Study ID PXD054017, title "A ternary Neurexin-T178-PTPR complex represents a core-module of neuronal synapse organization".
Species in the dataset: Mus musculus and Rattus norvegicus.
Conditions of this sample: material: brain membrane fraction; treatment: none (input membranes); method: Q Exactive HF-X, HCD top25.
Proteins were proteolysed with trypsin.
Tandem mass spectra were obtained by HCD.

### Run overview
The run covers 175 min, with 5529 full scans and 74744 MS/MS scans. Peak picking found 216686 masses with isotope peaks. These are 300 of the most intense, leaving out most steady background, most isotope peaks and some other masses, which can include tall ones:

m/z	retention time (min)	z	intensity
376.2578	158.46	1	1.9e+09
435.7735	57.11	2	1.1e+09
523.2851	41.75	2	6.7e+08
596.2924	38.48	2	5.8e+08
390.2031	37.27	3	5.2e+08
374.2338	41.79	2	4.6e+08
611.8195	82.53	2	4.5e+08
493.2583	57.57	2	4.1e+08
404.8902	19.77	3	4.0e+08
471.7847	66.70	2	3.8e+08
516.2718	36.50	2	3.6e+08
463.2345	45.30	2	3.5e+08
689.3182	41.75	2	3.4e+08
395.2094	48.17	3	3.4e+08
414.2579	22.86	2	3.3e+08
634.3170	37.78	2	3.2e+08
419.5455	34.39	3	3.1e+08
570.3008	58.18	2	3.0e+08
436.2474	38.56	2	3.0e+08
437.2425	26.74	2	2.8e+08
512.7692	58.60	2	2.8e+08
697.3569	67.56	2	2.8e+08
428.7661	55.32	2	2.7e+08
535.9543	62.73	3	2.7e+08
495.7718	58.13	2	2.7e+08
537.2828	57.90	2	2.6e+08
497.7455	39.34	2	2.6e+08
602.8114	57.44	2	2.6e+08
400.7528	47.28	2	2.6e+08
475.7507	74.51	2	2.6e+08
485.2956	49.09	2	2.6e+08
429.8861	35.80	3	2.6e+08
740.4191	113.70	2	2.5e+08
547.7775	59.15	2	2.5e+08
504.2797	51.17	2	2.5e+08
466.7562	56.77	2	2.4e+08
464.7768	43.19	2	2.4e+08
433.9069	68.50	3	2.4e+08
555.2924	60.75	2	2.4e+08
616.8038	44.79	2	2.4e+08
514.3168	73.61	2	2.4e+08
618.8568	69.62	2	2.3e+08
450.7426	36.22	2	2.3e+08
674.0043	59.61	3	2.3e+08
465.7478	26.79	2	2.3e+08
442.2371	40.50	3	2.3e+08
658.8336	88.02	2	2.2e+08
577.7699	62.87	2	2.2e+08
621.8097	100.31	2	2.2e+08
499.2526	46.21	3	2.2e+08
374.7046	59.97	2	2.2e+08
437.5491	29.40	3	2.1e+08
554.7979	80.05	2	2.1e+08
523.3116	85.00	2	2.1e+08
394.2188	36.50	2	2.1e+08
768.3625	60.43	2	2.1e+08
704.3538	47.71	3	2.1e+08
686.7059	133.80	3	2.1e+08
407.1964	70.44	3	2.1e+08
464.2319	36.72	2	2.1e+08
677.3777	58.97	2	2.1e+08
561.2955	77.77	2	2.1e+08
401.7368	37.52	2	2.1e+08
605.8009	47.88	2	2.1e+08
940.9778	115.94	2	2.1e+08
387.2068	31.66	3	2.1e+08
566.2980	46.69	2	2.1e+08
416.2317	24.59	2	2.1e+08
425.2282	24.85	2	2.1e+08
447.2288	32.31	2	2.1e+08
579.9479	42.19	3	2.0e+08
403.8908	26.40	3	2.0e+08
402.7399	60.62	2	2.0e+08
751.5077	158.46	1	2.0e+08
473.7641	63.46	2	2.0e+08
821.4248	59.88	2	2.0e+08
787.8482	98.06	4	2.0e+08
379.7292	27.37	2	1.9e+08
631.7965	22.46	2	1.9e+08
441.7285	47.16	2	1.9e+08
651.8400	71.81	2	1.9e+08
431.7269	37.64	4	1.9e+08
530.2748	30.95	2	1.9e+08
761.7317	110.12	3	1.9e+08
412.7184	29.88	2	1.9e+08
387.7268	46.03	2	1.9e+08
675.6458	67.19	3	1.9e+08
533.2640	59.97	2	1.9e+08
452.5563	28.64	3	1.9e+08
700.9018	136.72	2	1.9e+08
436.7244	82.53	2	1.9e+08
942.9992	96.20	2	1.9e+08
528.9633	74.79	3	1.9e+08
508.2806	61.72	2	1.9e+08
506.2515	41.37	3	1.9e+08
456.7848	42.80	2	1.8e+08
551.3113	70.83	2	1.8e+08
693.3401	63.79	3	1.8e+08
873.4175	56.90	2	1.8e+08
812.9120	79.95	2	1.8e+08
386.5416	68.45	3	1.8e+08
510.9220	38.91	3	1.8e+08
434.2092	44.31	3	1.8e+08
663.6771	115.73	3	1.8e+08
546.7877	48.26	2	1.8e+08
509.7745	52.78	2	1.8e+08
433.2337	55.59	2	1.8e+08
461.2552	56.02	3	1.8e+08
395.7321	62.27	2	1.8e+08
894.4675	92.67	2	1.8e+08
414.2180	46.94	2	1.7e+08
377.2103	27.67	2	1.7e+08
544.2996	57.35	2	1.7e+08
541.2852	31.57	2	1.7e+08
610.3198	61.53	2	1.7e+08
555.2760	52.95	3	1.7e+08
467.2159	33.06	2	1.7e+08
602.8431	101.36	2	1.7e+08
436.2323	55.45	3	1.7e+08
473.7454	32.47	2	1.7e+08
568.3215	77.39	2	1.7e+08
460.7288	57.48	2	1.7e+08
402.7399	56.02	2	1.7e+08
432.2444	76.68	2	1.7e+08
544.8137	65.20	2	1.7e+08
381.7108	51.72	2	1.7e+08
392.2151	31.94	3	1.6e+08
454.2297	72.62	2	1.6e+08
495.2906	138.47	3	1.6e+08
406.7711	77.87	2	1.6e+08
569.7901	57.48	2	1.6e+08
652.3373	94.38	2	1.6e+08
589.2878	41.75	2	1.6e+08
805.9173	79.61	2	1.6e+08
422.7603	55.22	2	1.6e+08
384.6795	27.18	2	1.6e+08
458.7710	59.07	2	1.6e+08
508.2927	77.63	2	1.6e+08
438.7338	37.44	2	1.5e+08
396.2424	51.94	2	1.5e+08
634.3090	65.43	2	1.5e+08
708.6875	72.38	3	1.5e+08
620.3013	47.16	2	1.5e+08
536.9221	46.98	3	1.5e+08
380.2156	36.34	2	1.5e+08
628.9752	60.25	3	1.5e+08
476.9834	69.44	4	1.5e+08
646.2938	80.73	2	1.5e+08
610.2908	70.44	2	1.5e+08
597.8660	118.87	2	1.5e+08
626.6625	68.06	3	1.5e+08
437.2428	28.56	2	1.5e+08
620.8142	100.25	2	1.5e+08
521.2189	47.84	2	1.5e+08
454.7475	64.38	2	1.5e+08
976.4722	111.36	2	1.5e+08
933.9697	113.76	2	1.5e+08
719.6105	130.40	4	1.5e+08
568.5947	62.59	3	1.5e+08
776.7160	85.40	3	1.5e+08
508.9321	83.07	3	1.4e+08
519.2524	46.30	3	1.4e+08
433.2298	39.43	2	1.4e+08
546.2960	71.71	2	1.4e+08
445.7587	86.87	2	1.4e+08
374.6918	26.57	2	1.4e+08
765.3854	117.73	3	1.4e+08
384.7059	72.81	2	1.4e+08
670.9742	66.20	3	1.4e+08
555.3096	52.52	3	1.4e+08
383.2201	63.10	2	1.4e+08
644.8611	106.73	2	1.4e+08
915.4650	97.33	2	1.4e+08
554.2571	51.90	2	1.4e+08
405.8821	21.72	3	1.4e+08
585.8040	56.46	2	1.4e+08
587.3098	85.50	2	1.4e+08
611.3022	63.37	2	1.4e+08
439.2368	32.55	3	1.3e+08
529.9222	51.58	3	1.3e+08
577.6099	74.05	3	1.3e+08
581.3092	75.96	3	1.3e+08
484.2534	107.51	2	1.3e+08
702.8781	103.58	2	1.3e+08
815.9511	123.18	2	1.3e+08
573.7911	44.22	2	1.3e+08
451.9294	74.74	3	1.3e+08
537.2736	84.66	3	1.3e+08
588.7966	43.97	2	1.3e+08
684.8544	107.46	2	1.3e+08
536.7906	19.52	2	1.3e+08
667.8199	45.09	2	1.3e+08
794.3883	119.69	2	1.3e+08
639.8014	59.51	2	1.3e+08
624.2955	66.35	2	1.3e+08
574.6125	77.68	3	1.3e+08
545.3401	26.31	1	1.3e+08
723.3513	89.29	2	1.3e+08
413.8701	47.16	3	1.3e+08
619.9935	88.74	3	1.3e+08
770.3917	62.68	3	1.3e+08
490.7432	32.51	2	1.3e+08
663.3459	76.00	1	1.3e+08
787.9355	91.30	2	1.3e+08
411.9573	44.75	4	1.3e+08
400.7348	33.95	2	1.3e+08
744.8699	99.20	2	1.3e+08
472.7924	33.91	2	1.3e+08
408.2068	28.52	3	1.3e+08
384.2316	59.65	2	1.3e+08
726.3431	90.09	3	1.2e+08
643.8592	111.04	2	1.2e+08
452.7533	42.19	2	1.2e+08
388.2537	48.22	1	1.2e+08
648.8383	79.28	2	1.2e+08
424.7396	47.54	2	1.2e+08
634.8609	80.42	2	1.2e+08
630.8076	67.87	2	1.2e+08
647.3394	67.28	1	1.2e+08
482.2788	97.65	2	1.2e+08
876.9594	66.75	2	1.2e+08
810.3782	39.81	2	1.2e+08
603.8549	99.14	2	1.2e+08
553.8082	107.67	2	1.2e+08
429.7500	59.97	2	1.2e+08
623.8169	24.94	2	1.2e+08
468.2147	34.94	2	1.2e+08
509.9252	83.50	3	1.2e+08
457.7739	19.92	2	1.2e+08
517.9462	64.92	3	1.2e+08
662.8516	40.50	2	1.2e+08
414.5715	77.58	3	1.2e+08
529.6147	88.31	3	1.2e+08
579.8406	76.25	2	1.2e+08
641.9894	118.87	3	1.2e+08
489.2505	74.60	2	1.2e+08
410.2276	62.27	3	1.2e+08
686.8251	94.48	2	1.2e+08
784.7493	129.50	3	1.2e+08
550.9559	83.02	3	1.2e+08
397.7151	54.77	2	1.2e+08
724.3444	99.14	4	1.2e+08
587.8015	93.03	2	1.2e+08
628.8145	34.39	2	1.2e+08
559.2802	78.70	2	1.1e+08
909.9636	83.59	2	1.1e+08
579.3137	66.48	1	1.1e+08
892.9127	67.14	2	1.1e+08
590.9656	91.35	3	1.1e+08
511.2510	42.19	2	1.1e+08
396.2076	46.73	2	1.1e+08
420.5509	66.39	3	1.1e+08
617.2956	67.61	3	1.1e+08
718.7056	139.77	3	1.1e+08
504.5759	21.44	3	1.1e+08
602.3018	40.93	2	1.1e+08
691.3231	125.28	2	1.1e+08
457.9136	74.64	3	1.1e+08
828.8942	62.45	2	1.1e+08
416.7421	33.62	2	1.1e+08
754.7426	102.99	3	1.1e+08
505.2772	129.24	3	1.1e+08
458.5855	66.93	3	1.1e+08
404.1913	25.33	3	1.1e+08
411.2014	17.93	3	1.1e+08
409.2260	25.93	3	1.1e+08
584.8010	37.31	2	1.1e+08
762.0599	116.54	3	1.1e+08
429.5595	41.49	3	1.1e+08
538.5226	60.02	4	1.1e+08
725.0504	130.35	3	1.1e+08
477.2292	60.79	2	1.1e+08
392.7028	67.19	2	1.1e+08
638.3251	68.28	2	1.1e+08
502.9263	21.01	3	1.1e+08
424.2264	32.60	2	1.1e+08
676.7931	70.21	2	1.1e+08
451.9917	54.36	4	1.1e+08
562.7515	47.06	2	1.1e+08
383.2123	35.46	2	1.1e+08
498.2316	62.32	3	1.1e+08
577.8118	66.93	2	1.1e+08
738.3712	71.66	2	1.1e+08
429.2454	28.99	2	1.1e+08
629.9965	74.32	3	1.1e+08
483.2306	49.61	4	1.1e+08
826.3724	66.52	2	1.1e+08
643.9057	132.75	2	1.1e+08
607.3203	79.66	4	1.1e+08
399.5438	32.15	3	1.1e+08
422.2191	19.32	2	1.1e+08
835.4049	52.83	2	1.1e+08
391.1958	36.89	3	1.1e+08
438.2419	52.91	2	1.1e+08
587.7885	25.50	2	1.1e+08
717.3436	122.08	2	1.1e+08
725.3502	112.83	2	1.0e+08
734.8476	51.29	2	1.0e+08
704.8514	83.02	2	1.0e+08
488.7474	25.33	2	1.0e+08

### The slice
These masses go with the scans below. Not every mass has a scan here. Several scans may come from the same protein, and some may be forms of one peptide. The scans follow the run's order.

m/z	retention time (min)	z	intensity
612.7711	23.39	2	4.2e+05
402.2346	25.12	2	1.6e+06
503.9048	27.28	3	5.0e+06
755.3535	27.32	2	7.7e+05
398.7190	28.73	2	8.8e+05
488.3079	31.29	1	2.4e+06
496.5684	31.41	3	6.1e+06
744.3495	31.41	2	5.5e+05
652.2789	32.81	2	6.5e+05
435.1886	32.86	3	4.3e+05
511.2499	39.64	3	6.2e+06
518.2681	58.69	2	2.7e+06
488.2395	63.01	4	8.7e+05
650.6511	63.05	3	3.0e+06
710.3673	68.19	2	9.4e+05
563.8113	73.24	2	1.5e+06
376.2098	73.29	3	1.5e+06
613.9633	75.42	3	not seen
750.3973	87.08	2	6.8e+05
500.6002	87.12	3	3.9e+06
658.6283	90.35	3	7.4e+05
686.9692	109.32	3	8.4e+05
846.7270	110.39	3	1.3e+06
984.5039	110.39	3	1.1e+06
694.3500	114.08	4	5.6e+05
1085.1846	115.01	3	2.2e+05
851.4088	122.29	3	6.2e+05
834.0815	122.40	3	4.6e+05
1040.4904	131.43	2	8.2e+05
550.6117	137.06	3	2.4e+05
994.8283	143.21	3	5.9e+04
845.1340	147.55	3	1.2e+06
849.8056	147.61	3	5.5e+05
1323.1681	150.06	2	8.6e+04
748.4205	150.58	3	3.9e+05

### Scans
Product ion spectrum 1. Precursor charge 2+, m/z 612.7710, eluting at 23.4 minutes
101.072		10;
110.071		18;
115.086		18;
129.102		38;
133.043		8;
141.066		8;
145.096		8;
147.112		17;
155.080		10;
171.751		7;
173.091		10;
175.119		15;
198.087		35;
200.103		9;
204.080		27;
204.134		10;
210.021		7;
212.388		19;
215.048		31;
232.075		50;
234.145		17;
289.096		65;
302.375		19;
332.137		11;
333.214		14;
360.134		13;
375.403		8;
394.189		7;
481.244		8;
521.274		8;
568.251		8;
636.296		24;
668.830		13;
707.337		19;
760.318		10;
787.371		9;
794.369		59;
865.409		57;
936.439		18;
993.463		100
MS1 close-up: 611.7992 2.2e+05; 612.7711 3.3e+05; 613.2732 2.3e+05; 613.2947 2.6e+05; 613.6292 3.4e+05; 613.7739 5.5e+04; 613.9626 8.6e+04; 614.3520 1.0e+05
Proposed sequence: AC(cam)GAASAC(cam)E(me)VSK 0.90
Source protein: Rho GTPase-activating protein 21 (Arhgap21, Q6DFV3)
Labelled peaks: y1 = 147.112 | y2 = 234.145 | y3 = 333.214 | y5 = 636.296 | y6 = 707.337 | y7 = 794.369 | y8 = 865.409 | y9 = 936.439 | y10 = 993.463 | b2 = 232.075 | b3 = 289.096 | b4 = 360.134 | y1-H2O = 129.102 | y11-H2O^2 = 568.251 | a2 = 204.080 | a4 = 332.137 | int. GAA = 200.103 | C(cam) immonium = 133.043

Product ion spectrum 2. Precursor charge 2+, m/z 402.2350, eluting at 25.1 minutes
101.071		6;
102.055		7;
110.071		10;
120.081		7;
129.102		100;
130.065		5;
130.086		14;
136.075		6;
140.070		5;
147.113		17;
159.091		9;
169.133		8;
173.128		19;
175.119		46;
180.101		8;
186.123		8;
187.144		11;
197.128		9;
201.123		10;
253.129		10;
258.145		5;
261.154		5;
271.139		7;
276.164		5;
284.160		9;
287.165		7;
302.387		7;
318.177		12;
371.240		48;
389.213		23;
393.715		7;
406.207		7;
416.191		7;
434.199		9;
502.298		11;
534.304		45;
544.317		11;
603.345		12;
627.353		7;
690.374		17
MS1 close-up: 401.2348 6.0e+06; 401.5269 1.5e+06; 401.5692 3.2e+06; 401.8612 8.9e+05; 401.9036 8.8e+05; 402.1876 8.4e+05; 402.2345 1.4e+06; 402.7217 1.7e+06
Proposed sequence: LSTIAGNK 0.99
Source protein: Rho GTPase-activating protein 32 (Arhgap32, Q811P8)
Labelled peaks: y1 = 147.113 | y2 = 261.154 | y3 = 318.177 | y4 = 389.213 | y5 = 502.298 | y6 = 603.345 | y7 = 690.374 | b2 = 201.123 | y1-H2O = 129.102 | y1-NH3 = 130.086 | b3-H2O = 284.160 | a2 = 173.128

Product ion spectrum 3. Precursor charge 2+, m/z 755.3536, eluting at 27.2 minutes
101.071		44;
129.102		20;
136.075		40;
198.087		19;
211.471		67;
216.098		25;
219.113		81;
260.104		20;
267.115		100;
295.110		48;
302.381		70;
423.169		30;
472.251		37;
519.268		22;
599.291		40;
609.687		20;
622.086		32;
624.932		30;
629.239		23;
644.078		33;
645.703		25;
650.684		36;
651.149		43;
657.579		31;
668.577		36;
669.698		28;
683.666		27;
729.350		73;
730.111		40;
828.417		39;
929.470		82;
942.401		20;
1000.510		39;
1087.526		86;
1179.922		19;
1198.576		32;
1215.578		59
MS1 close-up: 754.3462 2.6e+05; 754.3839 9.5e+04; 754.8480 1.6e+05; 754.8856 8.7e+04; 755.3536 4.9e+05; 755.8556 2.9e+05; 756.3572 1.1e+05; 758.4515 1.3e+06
Proposed sequence: YMQSATVEQSHTK 0.99
Source protein: Semaphorin-4D (Sema4d, O09126)
Labelled peaks: y4 = 472.251 | y6 = 729.350 | y7 = 828.417 | y8 = 929.470 | y9 = 1000.510 | y10 = 1087.526 | y11 = 1215.578 | b2 = 295.110 | b3 = 423.169 | y1-H2O = 129.102 | y11-NH3 = 1198.576 | y11-H2O^2 = 599.291 | a2 = 267.115 | int. QS-H2O = 198.087 | int. QS = 216.098 | int. MQ = 260.104 | Q immonium = 101.071 | Y immonium = 136.075

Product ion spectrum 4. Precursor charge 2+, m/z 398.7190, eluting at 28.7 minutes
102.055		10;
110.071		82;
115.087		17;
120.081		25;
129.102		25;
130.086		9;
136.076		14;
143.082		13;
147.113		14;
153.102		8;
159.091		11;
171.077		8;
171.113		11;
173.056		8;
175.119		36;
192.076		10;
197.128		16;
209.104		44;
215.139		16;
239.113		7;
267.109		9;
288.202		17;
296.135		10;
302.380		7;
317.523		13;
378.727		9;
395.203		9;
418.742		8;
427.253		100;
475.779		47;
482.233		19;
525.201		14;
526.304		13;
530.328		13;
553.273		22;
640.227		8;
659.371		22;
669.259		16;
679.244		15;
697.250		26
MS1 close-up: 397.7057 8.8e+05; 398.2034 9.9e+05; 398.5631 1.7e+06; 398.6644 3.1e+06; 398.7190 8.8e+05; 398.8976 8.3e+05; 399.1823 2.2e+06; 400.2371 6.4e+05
Proposed sequence: no peptide assigned

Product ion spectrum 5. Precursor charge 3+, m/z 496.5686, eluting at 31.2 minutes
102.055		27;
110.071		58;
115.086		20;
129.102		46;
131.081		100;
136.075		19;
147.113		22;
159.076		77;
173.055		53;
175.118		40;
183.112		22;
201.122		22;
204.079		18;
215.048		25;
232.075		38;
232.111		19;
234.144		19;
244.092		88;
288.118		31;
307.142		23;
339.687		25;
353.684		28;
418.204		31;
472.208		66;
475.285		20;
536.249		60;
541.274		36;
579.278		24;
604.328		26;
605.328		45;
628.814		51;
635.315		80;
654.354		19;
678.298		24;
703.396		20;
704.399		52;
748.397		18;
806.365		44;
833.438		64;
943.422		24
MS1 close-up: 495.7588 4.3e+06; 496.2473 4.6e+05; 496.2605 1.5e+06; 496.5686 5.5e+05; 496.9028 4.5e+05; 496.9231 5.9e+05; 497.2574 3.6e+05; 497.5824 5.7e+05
Proposed sequence: AC(cam)VTLHQEEASSR 0.99
Source protein: Semaphorin-4D (Sema4d, O09126)
Labelled peaks: y1 = 175.118 | y6 = 678.298 | y7 = 806.365 | y8 = 943.422 | y8^2 = 472.208 | y10^2 = 579.278 | y11^2 = 628.814 | b2 = 232.075 | a2 = 204.079 | E immonium = 102.055 | H immonium = 110.071
Likely co-fragmented peptide: SAEVELQSK (2+, m/z 495.76): y1 = 147.113 | b2 = 159.076 | y2 = 234.144 | b3 = 288.118 | y4 = 475.285 | y5 = 604.328 | y6 = 703.396

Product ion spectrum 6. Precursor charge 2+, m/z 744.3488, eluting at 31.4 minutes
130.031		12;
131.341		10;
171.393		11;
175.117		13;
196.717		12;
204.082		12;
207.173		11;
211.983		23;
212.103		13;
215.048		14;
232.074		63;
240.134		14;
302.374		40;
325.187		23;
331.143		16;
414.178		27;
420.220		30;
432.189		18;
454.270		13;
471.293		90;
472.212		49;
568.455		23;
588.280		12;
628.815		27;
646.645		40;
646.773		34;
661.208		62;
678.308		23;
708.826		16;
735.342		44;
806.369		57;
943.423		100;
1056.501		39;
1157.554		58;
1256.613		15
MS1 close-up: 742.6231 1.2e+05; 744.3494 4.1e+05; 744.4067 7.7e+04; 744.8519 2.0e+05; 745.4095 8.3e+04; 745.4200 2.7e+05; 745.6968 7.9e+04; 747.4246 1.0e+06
The same neutral mass as scan 5, in a different charge state and at about the same time. The peaks in common include scan 5's b2, y1, y6, y7, y8, y8^2 and y11^2.
Proposed sequence: AC(cam)VTLHQEEASSR 0.99
Source protein: Semaphorin-4D (Sema4d, O09126)
Labelled peaks: y1 = 175.117 | y4 = 420.220 | y6 = 678.308 | y7 = 806.369 | y8 = 943.423 | y8^2 = 472.212 | y9 = 1056.501 | y10 = 1157.554 | y11 = 1256.613 | y11^2 = 628.815 | y12^2 = 708.826 | b2 = 232.074 | b3 = 331.143 | b4 = 432.189 | b4-H2O = 414.178 | a2 = 204.082 | p-H2O^2 = 735.342

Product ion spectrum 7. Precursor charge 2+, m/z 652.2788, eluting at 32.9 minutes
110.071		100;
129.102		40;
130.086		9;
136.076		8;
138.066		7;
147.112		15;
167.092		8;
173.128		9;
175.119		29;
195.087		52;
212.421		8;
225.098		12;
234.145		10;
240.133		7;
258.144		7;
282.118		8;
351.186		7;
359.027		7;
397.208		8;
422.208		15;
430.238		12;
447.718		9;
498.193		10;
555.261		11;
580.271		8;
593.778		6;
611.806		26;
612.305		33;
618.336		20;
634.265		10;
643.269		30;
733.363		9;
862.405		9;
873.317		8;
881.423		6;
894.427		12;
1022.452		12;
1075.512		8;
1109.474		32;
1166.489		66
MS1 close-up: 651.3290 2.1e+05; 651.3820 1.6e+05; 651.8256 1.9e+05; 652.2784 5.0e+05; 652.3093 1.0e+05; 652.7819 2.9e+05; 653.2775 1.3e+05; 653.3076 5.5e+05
Proposed sequence: HGSC(cam)EDC(cam)VLAR 0.99
Source protein: Semaphorin-4D (Sema4d, O09126)
Labelled peaks: y1 = 175.119 | y5 = 618.336 | y6 = 733.363 | y7 = 862.405 | y9 = 1109.474 | y10 = 1166.489 | b2 = 195.087 | b3 = 282.118 | a2 = 167.092 | p-H2O^2 = 643.269 | H immonium = 110.071

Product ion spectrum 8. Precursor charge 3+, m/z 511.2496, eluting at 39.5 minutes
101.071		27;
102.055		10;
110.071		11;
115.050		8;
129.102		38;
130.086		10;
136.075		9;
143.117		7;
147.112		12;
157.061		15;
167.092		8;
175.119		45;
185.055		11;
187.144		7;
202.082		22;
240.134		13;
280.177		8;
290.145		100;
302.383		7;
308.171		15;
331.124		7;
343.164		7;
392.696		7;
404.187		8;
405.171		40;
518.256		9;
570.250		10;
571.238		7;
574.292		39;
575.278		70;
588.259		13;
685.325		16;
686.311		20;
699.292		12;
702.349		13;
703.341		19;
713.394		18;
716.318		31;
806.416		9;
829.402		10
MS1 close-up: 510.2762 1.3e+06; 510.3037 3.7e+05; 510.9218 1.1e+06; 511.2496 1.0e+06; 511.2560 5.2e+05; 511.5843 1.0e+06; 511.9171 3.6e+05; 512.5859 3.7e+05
Proposed sequence: no peptide assigned
Several fragments fit a peptide of similar m/z: SNEKEQLQGLNDR (3+, m/z 510.92): y1 = 175.119 | b2 = 202.082 | y2 = 290.145 | b3 = 331.124 | y3 = 404.187 | y5 = 574.292 | b5 = 588.259 | y6 = 702.349 | b6 = 716.318 | b7 = 829.402

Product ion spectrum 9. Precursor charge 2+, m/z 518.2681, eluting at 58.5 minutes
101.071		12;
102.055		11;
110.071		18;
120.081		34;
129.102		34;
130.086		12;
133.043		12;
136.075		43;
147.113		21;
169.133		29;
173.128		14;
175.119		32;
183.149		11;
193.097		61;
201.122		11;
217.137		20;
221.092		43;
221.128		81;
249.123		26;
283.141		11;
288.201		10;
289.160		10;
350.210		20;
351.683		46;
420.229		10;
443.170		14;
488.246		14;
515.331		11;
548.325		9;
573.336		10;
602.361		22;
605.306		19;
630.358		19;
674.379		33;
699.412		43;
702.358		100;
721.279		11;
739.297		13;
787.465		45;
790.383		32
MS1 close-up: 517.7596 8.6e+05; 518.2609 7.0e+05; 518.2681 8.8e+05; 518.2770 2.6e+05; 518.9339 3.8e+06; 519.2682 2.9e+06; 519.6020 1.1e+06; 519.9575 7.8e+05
Proposed sequence: GYLPGQC(cam)LK 0.99
Source protein: Semaphorin-4D (Sema4d, O09126)
Labelled peaks: y1 = 147.113 | y3 = 420.229 | y5 = 605.306 | y6 = 702.358 | y6^2 = 351.683 | b2 = 221.092 | b5 = 488.246 | y1-H2O = 129.102 | y1-NH3 = 130.086 | a2 = 193.097 | int. PGQ = 283.141 | int. PGQC(cam) = 443.170 | Q immonium = 101.071 | C(cam) immonium = 133.043 | Y immonium = 136.075

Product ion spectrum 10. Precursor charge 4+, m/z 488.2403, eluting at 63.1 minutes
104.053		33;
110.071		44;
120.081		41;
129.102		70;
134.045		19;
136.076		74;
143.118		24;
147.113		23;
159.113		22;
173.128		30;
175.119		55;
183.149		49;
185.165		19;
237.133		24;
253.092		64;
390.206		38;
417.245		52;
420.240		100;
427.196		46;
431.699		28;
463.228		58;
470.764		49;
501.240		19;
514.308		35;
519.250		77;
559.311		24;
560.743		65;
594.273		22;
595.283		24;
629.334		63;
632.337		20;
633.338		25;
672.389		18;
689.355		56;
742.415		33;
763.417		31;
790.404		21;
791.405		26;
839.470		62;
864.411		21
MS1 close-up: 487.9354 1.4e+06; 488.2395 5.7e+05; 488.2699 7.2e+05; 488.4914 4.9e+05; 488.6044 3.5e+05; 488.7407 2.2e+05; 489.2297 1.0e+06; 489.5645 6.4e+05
Proposed sequence: DHPLMDDSVTPIDNRPK 0.99
Source protein: Semaphorin-4D (Sema4d, O09126)
Labelled peaks: y1 = 147.113 | y4 = 514.308 | y5 = 629.334 | y6 = 742.415 | y7 = 839.470 | y7^2 = 420.240 | y8^2 = 470.764 | b2 = 253.092 | b4 = 463.228 | b5 = 594.273 | y1-H2O = 129.102 | M immonium = 104.053 | H immonium = 110.071

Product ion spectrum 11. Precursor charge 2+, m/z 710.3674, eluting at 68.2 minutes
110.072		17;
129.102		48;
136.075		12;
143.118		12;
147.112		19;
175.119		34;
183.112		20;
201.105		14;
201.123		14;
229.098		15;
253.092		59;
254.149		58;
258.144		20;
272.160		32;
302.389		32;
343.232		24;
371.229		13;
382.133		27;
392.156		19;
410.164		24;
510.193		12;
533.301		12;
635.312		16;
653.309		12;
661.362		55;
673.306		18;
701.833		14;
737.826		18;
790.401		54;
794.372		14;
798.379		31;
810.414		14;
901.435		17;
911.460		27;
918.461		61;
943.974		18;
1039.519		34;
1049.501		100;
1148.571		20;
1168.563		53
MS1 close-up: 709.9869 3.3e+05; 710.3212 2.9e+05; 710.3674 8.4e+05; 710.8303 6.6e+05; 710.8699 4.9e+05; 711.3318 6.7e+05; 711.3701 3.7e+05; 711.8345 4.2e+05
Proposed sequence: ISAVMQEGAASLSR 0.99
Source protein: Rho GTPase-activating protein 32 (Arhgap32, Q811P8)
Labelled peaks: y1 = 175.119 | y5 = 533.301 | y7 = 661.362 | y8 = 790.401 | y9 = 918.461 | y10 = 1049.501 | y11 = 1148.571 | b2 = 201.123 | b3 = 272.160 | b4 = 371.229 | y9-NH3 = 901.435 | b2-H2O = 183.112 | b3-H2O = 254.149 | b8-H2O = 798.379 | a4 = 343.232 | int. SAV = 258.144

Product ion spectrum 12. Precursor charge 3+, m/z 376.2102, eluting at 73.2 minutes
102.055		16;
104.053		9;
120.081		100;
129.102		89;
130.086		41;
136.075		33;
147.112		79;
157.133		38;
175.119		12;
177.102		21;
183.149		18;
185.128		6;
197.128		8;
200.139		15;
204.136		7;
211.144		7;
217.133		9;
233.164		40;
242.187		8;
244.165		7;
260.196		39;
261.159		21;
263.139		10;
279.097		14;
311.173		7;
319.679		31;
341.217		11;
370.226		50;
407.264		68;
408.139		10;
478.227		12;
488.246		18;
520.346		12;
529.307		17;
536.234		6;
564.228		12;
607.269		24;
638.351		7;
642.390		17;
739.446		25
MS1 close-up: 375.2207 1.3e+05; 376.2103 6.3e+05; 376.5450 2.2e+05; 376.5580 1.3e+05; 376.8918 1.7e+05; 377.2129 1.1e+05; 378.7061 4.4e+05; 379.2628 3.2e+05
Proposed sequence: AKYDEIFLK 0.90
Source protein: Epidermal growth factor receptor substrate 15 (Eps15, P42567)
Labelled peaks: y1 = 147.112 | y2 = 260.196 | y3 = 407.264 | y3^2 = 204.136 | y4 = 520.346 | b2 = 200.139 | b4 = 478.227 | b5 = 607.269 | y1-H2O = 129.102 | y1-NH3 = 130.086 | y2-H2O = 242.187 | int. IF-CO = 233.164 | int. IF = 261.159 | int. YD = 279.097 | int. YDE = 408.139 | int. KYDE = 536.234 | E immonium = 102.055 | F immonium = 120.081 | Y immonium = 136.075

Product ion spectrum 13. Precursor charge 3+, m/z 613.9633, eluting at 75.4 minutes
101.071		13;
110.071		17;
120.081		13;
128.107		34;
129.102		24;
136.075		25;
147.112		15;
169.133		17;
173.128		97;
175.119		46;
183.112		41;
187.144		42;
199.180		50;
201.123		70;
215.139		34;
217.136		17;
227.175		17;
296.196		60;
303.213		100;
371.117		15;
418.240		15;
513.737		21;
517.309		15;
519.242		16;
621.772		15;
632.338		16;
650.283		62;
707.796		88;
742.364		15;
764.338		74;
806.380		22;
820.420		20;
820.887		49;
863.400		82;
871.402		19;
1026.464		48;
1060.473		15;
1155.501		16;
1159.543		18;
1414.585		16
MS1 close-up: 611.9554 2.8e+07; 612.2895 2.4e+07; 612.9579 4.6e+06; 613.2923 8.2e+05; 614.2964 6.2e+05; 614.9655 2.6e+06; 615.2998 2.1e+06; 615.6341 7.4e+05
Proposed sequence: unknown

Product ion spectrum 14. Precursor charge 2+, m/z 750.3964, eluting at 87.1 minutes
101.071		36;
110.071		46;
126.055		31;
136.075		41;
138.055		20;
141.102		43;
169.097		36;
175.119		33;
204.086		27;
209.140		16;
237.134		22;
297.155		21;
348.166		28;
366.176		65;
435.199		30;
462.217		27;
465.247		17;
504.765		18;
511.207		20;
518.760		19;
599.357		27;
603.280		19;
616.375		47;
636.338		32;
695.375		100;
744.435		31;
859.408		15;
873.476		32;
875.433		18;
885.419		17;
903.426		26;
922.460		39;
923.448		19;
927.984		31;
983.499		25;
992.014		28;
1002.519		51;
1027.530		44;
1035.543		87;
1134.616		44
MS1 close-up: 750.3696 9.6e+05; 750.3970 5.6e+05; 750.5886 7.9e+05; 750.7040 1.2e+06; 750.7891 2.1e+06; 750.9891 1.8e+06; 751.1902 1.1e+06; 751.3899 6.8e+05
Proposed sequence: EVHVIEETQLFR 0.90
Source protein: Semaphorin-4D (Sema4d, O09126)
Labelled peaks: y1 = 175.119 | y7 = 922.460 | y8 = 1035.543 | y9 = 1134.616 | y10^2 = 636.338 | b3 = 366.176 | b4 = 465.247 | b3-H2O = 348.166 | Q immonium = 101.071 | H immonium = 110.071 | y7 isotope = 923.448

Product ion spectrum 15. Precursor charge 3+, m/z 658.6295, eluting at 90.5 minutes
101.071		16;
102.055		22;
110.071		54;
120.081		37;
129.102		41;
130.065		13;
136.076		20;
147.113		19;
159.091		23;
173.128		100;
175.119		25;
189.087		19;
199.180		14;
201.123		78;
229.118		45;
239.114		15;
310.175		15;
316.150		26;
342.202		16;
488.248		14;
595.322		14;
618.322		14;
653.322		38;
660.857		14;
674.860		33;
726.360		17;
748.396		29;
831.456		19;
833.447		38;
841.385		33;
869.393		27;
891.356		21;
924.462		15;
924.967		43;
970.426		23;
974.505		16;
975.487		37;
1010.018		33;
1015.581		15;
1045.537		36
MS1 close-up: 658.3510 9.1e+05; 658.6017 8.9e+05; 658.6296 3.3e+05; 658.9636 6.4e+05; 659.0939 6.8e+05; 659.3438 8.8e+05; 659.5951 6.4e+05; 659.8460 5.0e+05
Proposed sequence: HTYTSWDLEDMEKYR 0.99
Source protein: Rho GTPase-activating protein 32 (Arhgap32, Q811P8)
Labelled peaks: y1 = 175.119 | y4 = 595.322 | y5 = 726.360 | y6 = 841.385 | y7 = 970.426 | b2 = 239.114 | b7 = 891.356 | E immonium = 102.055 | H immonium = 110.071 | Y immonium = 136.076 | W immonium = 159.091

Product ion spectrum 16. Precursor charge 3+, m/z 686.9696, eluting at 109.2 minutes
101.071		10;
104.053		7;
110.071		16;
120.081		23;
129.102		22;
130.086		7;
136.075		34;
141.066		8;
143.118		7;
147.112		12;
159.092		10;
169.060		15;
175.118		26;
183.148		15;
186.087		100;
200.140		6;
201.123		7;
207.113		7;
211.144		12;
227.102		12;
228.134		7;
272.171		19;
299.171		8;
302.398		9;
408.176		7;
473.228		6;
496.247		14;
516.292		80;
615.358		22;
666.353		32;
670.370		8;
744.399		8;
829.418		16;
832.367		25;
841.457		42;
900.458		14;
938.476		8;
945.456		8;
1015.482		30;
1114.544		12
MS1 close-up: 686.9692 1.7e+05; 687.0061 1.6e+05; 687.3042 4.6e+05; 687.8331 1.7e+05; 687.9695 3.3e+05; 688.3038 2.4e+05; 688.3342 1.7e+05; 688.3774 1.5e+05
Proposed sequence: no peptide assigned

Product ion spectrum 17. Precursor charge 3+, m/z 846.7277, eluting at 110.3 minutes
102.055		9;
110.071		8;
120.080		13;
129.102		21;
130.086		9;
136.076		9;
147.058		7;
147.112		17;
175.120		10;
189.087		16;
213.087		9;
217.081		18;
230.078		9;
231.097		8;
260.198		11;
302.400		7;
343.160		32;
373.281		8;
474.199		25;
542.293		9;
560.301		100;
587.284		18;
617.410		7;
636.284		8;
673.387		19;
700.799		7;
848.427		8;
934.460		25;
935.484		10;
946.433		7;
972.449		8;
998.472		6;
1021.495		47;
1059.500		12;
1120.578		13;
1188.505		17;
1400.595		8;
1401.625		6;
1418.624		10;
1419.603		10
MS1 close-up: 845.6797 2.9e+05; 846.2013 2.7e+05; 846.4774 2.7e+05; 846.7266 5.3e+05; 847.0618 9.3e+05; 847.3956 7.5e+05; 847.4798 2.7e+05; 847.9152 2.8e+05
Proposed sequence: SESTFEHQLETEVSSC(pam)LPGTSAK 0.40
Source protein: Rho GTPase-activating protein 21 (Arhgap21, Q6DFV3), if the peptide is right
Labelled peaks: y1 = 147.112 | y6 = 560.301 | y7 = 673.387 | y9 = 934.460 | y10 = 1021.495 | y11 = 1120.578 | b2 = 217.081 | b10 = 1188.505 | b12 = 1418.624 | y1-H2O = 129.102 | y1-NH3 = 130.086 | y6-H2O = 542.293 | b11-H2O^2 = 636.284 | b12-H2O = 1400.595 | b12-H2O^2 = 700.799 | a2 = 189.087 | int. ET-H2O = 213.087 | int. ET = 231.097 | int. PGTS = 343.160 | E immonium = 102.055 | H immonium = 110.071 | F immonium = 120.080

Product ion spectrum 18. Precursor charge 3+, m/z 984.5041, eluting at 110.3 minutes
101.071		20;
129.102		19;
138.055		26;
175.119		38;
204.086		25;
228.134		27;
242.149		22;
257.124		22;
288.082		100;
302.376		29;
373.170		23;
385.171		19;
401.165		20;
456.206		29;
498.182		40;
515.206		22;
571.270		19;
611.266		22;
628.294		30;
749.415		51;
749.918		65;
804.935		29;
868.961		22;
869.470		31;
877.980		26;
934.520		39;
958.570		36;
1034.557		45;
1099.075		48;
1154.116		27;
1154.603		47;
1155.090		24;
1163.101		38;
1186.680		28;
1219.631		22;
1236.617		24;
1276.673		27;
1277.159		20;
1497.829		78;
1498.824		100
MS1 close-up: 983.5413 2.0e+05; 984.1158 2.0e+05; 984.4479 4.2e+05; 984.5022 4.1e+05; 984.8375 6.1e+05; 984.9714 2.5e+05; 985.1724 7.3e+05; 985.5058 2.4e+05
Proposed sequence: N(deam)GDINLQEAEIQQPDVLDNKESVILR 0.40 or NGDINLQEAEIQ(deam)QPDVLDNKESVILR 0.20 or NGDINLQEAEIQQ(deam)PDVLDNKESVILR 0.20
The site of the modification is ambiguous.
Source protein: Rho GTPase-activating protein 21 (Arhgap21, Q6DFV3), if the peptide is right
Labelled peaks for the leading candidate: y1 = 175.119 | y8 = 958.570 | y10 = 1186.680 | y13 = 1497.829 | y13^2 = 749.415 | b3 = 288.082 | b4 = 401.165 | b5 = 515.206 | b6 = 628.294 | y14-NH3^2 = 804.935 | y15-NH3^2 = 868.961 | b5-NH3 = 498.182 | b6-NH3 = 611.266 | a4 = 373.170 | Q immonium = 101.071 | y13^2 isotope = 749.918 | y15-NH3^2 isotope = 869.470 | y13 isotope = 1498.824

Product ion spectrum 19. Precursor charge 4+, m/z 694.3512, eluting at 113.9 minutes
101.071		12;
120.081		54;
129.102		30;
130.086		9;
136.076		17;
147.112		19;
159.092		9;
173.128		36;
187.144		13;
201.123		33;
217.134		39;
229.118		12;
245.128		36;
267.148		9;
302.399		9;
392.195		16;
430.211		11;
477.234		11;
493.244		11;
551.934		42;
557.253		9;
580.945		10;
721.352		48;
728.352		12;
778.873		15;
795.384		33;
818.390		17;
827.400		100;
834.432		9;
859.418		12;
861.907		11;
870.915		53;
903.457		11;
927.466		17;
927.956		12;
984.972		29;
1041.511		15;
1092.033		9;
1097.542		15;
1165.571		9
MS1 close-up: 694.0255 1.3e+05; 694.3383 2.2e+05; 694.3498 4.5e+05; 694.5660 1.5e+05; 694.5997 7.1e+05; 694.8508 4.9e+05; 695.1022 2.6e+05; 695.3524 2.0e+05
Proposed sequence: LSPFFTLDLSPTDDKSSKPSSFTEK 0.99
Source protein: Rho GTPase-activating protein 32 (Arhgap32, Q811P8)
Labelled peaks: y1 = 147.112 | y7 = 795.384 | y10 = 1097.542 | y13^2 = 728.352 | y14^2 = 778.873 | y15^2 = 827.400 | y15^3 = 551.934 | y16^2 = 870.915 | y16^3 = 580.945 | y17^2 = 927.466 | y18^2 = 984.972 | y19^2 = 1041.511 | y20^2 = 1092.033 | y21^2 = 1165.571 | b2 = 201.123 | y1-H2O = 129.102 | y1-NH3 = 130.086 | y15-H2O^2 = 818.390 | y16-H2O^2 = 861.907 | b8-H2O = 903.457 | a2 = 173.128 | int. PF-CO = 217.134 | int. LD = 229.118 | int. PF = 245.128 | int. PFF = 392.195 | int. FTLD = 477.234 | int. PFFT = 493.244 | int. PTDDK = 557.253 | int. PFFTLD = 721.352 | F immonium = 120.081 | y17^2 isotope = 927.956

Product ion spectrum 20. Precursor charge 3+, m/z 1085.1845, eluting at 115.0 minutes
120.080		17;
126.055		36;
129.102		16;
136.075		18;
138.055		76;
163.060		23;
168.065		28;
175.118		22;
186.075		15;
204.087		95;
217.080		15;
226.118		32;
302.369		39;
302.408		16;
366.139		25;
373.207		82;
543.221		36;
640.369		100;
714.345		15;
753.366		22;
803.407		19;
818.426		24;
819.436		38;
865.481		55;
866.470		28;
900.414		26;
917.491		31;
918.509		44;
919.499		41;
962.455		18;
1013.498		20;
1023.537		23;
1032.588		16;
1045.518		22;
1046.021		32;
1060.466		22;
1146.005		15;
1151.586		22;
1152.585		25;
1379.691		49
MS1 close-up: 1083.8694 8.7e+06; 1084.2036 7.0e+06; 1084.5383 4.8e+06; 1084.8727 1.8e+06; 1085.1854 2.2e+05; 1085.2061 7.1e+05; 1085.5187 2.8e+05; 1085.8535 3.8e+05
Proposed sequence: AMGDPAPIFLSDGTAAAQC(cam)PMGASAPQPGLPEK 0.90
Source protein: Rho GTPase-activating protein 32 (Arhgap32, Q811P8)
Labelled peaks: y3 = 373.207 | y6 = 640.369 | y8 = 865.481 | y10 = 1023.537 | y12 = 1151.586 | y14 = 1379.691 | b6 = 543.221 | b8 = 753.366 | b9 = 900.414 | b10 = 1013.498 | y1-H2O = 129.102 | y9-H2O = 918.509 | y9-NH3 = 919.499 | int. PQ = 226.118 | F immonium = 120.080 | y8 isotope = 866.470 | y12 isotope = 1152.585

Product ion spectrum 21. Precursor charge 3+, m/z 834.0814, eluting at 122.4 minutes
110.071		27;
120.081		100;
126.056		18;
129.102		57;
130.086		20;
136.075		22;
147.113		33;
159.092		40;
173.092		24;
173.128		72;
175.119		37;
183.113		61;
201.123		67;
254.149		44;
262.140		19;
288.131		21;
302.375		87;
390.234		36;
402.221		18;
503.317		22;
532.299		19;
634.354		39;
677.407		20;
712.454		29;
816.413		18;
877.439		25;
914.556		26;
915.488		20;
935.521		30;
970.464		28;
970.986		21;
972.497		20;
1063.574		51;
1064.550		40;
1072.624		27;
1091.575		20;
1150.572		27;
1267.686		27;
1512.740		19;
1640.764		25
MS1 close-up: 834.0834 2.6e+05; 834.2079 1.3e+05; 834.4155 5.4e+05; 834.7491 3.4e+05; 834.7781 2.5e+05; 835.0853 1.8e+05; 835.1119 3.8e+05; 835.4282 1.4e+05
Proposed sequence: LSATSTWLEDEGFGATTVMLKDK 0.99
Source protein: Hypoxia up-regulated protein 1 (Hyou1, Q9JKR6)
Labelled peaks: y1 = 147.113 | y2 = 262.140 | y3 = 390.234 | y4 = 503.317 | y5 = 634.354 | y8 = 935.521 | y10 = 1063.574 | y10^2 = 532.299 | y12 = 1267.686 | y15 = 1640.764 | y16^2 = 877.439 | y17^2 = 970.464 | y21^2 = 1150.572 | b2 = 201.123 | y1-H2O = 129.102 | y1-NH3 = 130.086 | b2-H2O = 183.113 | b3-H2O = 254.149 | a2 = 173.128 | int. AT = 173.092 | int. TW = 288.131 | F immonium = 120.081 | W immonium = 159.092

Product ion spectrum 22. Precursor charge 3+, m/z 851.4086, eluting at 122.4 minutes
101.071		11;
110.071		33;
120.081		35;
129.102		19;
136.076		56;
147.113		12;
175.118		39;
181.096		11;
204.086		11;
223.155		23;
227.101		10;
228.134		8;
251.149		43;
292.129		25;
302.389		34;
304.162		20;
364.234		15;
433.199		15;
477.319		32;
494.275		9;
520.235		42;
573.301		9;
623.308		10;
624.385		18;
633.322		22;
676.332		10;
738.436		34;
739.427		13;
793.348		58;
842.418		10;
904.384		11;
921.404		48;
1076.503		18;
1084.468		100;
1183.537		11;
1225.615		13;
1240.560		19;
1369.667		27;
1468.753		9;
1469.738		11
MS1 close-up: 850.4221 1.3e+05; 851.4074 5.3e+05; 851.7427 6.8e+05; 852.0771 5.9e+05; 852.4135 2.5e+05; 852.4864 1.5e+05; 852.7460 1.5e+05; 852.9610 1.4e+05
Proposed sequence: HLLIFNLSDGDSGVYQC(cam)LSEER 0.99
Source protein: Semaphorin-4D (Sema4d, O09126)
Labelled peaks: y1 = 175.118 | y2 = 304.162 | y3 = 433.199 | y4 = 520.235 | y5 = 633.322 | y6 = 793.348 | y7 = 921.404 | y8 = 1084.468 | y9 = 1183.537 | y10 = 1240.560 | b2 = 251.149 | b3 = 364.234 | b4 = 477.319 | b5 = 624.385 | b6 = 738.436 | b11 = 1225.615 | b13 = 1369.667 | b14 = 1468.753 | y7-NH3 = 904.384 | b13-H2O^2 = 676.332 | a2 = 223.155 | int. NL = 228.134 | int. YQ = 292.129 | Q immonium = 101.071 | H immonium = 110.071 | F immonium = 120.081 | Y immonium = 136.076 | b14 isotope = 1469.738

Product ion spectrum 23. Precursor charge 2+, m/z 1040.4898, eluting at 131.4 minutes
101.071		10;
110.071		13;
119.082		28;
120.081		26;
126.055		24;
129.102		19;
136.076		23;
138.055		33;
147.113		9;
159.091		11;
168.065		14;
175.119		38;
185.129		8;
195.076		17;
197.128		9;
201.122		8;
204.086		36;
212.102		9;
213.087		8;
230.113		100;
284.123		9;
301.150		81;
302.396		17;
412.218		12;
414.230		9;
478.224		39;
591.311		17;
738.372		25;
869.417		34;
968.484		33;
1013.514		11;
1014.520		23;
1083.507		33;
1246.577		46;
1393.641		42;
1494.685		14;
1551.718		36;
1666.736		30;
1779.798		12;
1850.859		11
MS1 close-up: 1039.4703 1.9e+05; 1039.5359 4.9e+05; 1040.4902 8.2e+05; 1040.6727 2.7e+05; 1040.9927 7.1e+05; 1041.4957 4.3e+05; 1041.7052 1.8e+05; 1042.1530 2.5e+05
Proposed sequence: TQALDGTFYDVMFISTDR 0.75 or TQALDGTFYDVMFLSTDR 0.25
Mass alone cannot separate the I and L versions.
Source protein: Semaphorin-4D (Sema4d, O09126)
Labelled peaks for the leading candidate: y1 = 175.119 | y4 = 478.224 | y5 = 591.311 | y6 = 738.372 | y7 = 869.417 | y8 = 968.484 | y9 = 1083.507 | y10 = 1246.577 | y11 = 1393.641 | y12 = 1494.685 | y13 = 1551.718 | y14 = 1666.736 | y16 = 1850.859 | b2 = 230.113 | b3 = 301.150 | b4 = 414.230 | b2-H2O = 212.102 | b2-NH3 = 213.087 | b3-NH3 = 284.123 | int. AL = 185.129 | int. IS = 201.122 | Q immonium = 101.071 | F immonium = 120.081 | Y immonium = 136.076

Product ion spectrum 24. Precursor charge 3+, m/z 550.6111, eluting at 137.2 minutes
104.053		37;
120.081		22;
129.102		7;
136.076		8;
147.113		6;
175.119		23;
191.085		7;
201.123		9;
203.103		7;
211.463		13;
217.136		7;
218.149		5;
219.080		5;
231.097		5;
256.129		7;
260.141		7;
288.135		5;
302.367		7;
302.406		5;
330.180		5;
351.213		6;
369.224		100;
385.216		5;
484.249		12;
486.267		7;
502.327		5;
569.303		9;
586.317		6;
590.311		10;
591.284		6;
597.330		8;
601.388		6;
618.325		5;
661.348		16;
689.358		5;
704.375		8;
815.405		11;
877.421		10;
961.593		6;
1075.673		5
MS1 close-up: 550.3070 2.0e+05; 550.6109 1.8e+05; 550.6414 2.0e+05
Proposed sequence: not identified

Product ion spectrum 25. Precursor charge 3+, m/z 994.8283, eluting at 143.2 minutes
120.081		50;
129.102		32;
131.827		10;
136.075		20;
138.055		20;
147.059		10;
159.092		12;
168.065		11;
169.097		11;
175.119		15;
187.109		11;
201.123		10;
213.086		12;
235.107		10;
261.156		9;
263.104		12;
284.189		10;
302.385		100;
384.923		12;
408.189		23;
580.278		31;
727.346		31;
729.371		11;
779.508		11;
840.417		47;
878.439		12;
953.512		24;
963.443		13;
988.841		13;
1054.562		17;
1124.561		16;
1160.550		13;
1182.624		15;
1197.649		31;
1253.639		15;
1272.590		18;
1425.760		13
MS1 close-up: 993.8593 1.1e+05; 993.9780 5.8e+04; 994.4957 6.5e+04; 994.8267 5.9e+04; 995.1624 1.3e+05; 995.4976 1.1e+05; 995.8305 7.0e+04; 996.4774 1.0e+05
Proposed sequence: MKFDVFEDFISPTTAAQTLLFTAC(pam)SK 0.40
Source protein: Importin-7 (Ipo7, Q9EPL8), if the peptide is right
Labelled peaks: y3 = 408.189 | y5 = 580.278 | y6 = 727.346 | y7 = 840.417 | y8 = 953.512 | y9 = 1054.562 | y10 = 1182.624 | y11 = 1253.639 | y13 = 1425.760 | b10 = 1272.590 | y1-H2O = 129.102 | p-H2O^3 = 988.841 | int. IS = 201.123 | int. FD-CO = 235.107 | int. FI = 261.156 | int. FD = 263.104 | F immonium = 120.081

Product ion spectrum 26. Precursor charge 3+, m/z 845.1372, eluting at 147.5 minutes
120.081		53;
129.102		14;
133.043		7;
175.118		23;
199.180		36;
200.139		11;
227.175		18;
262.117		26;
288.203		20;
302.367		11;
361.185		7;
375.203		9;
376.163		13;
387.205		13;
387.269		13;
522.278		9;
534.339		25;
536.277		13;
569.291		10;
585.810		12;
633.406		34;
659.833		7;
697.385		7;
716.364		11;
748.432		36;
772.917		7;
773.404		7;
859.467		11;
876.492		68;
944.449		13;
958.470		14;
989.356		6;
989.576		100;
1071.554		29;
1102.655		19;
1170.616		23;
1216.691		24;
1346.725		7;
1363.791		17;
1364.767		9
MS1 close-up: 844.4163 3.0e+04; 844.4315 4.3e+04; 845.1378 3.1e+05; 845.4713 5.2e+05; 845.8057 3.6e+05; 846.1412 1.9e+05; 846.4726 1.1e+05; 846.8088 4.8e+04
Proposed sequence: LIC(cam)SKPDSGLVFNILQDVFVLR 0.99
Source protein: Semaphorin-4D (Sema4d, O09126)
Labelled peaks: y1 = 175.118 | y2 = 288.203 | y3 = 387.269 | y4 = 534.339 | y5 = 633.406 | y6 = 748.432 | y7 = 876.492 | y8 = 989.576 | y9 = 1102.655 | y10 = 1216.691 | b2 = 227.175 | b3 = 387.205 | b9 = 958.470 | b10 = 1071.554 | b10^2 = 536.277 | b11 = 1170.616 | b11^2 = 585.810 | b13^2 = 716.364 | b14^2 = 772.917 | y7-NH3 = 859.467 | a2 = 199.180 | int. FN = 262.117 | int. VFN = 361.185 | int. FNI = 375.203 | int. C(cam)SK = 376.163 | int. PDSGLV = 569.291 | F immonium = 120.081 | C(cam) immonium = 133.043

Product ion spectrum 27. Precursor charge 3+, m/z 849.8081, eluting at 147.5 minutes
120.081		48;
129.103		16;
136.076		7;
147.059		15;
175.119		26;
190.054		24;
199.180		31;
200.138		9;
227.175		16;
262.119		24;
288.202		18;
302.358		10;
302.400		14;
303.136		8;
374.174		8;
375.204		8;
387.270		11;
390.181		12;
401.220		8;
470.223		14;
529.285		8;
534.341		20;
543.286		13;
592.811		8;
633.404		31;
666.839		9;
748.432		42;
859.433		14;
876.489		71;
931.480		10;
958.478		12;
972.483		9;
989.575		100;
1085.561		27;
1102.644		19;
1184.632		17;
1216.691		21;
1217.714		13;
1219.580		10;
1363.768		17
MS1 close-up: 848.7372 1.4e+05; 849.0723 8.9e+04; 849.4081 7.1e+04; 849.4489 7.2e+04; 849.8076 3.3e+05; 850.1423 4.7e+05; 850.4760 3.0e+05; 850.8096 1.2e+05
Proposed sequence: LIC(cam)SKPD(me)SGLVFNILQDVFVLR 0.45 or LIC(cam)SK(me)PDSGLVFNILQDVFVLR 0.40
The site of the modification is ambiguous.
Source protein: Semaphorin-4D (Sema4d, O09126)
Labelled peaks for the leading candidate: y1 = 175.119 | y2 = 288.202 | y3 = 387.270 | y4 = 534.341 | y5 = 633.404 | y6 = 748.432 | y7 = 876.489 | y8 = 989.575 | y9 = 1102.644 | y10 = 1216.691 | y11 = 1363.768 | b2 = 227.175 | b9 = 972.483 | b10 = 1085.561 | b10^2 = 543.286 | b11 = 1184.632 | b11^2 = 592.811 | a2 = 199.180 | int. FN = 262.119 | int. FNI = 375.204 | F immonium = 120.081 | y10 isotope = 1217.714

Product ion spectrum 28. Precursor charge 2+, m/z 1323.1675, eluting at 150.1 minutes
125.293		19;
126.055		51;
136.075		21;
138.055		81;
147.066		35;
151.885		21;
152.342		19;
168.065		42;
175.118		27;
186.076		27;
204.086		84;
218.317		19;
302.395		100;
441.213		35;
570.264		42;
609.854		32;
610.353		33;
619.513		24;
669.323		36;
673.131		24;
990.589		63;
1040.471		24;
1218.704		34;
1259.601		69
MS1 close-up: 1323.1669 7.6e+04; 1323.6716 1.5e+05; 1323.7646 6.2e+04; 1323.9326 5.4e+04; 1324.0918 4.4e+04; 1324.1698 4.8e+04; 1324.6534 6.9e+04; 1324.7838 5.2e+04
Proposed sequence: no reliable match

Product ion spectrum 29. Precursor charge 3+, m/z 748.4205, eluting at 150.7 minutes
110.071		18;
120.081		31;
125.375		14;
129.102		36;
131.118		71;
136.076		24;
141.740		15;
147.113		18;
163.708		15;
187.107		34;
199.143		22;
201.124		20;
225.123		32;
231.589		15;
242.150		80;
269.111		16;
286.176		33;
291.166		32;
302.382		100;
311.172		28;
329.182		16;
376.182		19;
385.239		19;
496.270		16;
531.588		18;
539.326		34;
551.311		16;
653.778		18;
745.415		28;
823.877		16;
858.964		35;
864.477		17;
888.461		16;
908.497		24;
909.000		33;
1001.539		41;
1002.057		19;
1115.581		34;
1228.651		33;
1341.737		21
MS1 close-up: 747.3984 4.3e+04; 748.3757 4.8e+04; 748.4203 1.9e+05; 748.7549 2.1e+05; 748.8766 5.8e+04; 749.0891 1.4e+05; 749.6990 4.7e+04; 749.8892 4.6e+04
Proposed sequence: IQSVVVEFILNHVDVLFSGK 0.99
Source protein: Rho GTPase-activating protein 32 (Arhgap32, Q811P8)
Labelled peaks: y1 = 147.113 | y3 = 291.166 | y5 = 551.311 | y8 = 864.477 | y9 = 1001.539 | y10 = 1115.581 | y11 = 1228.651 | y12 = 1341.737 | y15^2 = 858.964 | y16^2 = 908.497 | b2 = 242.150 | b3 = 329.182 | y1-H2O = 129.102 | y2-NH3 = 187.107 | b2-NH3 = 225.123 | b3-H2O = 311.172 | int. VV = 199.143 | int. SVV = 286.176 | int. VEF = 376.182 | int. SVVV = 385.239 | H immonium = 110.071 | F immonium = 120.081 | y16^2 isotope = 909.000

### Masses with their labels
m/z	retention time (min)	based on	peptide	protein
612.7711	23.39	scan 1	AC(cam)GAASAC(cam)E(me)VSK	Arhgap21
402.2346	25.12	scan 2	LSTIAGNK	Arhgap32
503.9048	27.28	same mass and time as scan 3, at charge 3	YMQSATVEQSHTK	Sema4d
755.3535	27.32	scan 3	YMQSATVEQSHTK	Sema4d
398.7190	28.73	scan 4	unknown	-
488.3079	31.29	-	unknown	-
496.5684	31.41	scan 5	AC(cam)VTLHQEEASSR	Sema4d
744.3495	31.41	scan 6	AC(cam)VTLHQEEASSR	Sema4d
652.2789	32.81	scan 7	HGSC(cam)EDC(cam)VLAR	Sema4d
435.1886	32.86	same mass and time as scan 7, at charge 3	HGSC(cam)EDC(cam)VLAR	Sema4d
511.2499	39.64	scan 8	unknown	-
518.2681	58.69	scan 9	GYLPGQC(cam)LK	Sema4d
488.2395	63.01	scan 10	DHPLMDDSVTPIDNRPK	Sema4d
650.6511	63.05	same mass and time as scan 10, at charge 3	DHPLMDDSVTPIDNRPK	Sema4d
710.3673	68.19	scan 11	ISAVMQEGAASLSR	Arhgap32
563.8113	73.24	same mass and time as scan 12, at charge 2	AKYDEIFLK	Eps15
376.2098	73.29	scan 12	AKYDEIFLK	Eps15
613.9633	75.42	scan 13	unknown	-
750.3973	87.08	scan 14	EVHVIEETQLFR	Sema4d
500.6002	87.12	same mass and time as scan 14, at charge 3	EVHVIEETQLFR	Sema4d
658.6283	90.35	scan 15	HTYTSWDLEDMEKYR	Arhgap32
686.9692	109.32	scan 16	unknown	-
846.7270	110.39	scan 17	SESTFEHQLETEVSSC(pam)LPGTSAK (only a guess)	Arhgap21, if the peptide is right
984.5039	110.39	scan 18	N(deam)GDINLQEAEIQQPDVLDNKESVILR (only a guess)	Arhgap21, if the peptide is right
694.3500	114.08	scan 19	LSPFFTLDLSPTDDKSSKPSSFTEK	Arhgap32
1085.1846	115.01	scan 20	AMGDPAPIFLSDGTAAAQC(cam)PMGASAPQPGLPEK	Arhgap32
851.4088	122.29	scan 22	HLLIFNLSDGDSGVYQC(cam)LSEER	Sema4d
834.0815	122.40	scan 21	LSATSTWLEDEGFGATTVMLKDK	Hyou1
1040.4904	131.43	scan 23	TQALDGTFYDVMFISTDR (I or L uncertain)	Sema4d
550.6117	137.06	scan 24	unknown	-
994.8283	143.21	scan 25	MKFDVFEDFISPTTAAQTLLFTAC(pam)SK (only a guess)	Ipo7, if the peptide is right
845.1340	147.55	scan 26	LIC(cam)SKPDSGLVFNILQDVFVLR	Sema4d
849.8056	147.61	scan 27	LIC(cam)SKPD(me)SGLVFNILQDVFVLR (site uncertain)	Sema4d
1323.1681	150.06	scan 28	unknown	-
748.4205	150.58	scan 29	IQSVVVEFILNHVDVLFSGK	Arhgap32

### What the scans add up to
- Scans 2, 11, 15, 19, 20 and 29: 6 peptides of Rho GTPase-activating protein 32 (Arhgap32, Q811P8). These scans cover residues 222-229, 551-584, 862-886, 1357-1389 and 1740-1754 of its 2089 residues.
- Scans 3, 5, 6, 7, 9, 10, 14, 22, 23, 26 and 27: 9 peptides of Semaphorin-4D (Sema4d, O09126). These scans cover residues 279-300, 342-354, 396-412, 428-445, 457-468, 506-516, 528-540, 608-629 and 757-765 of its 861 residues.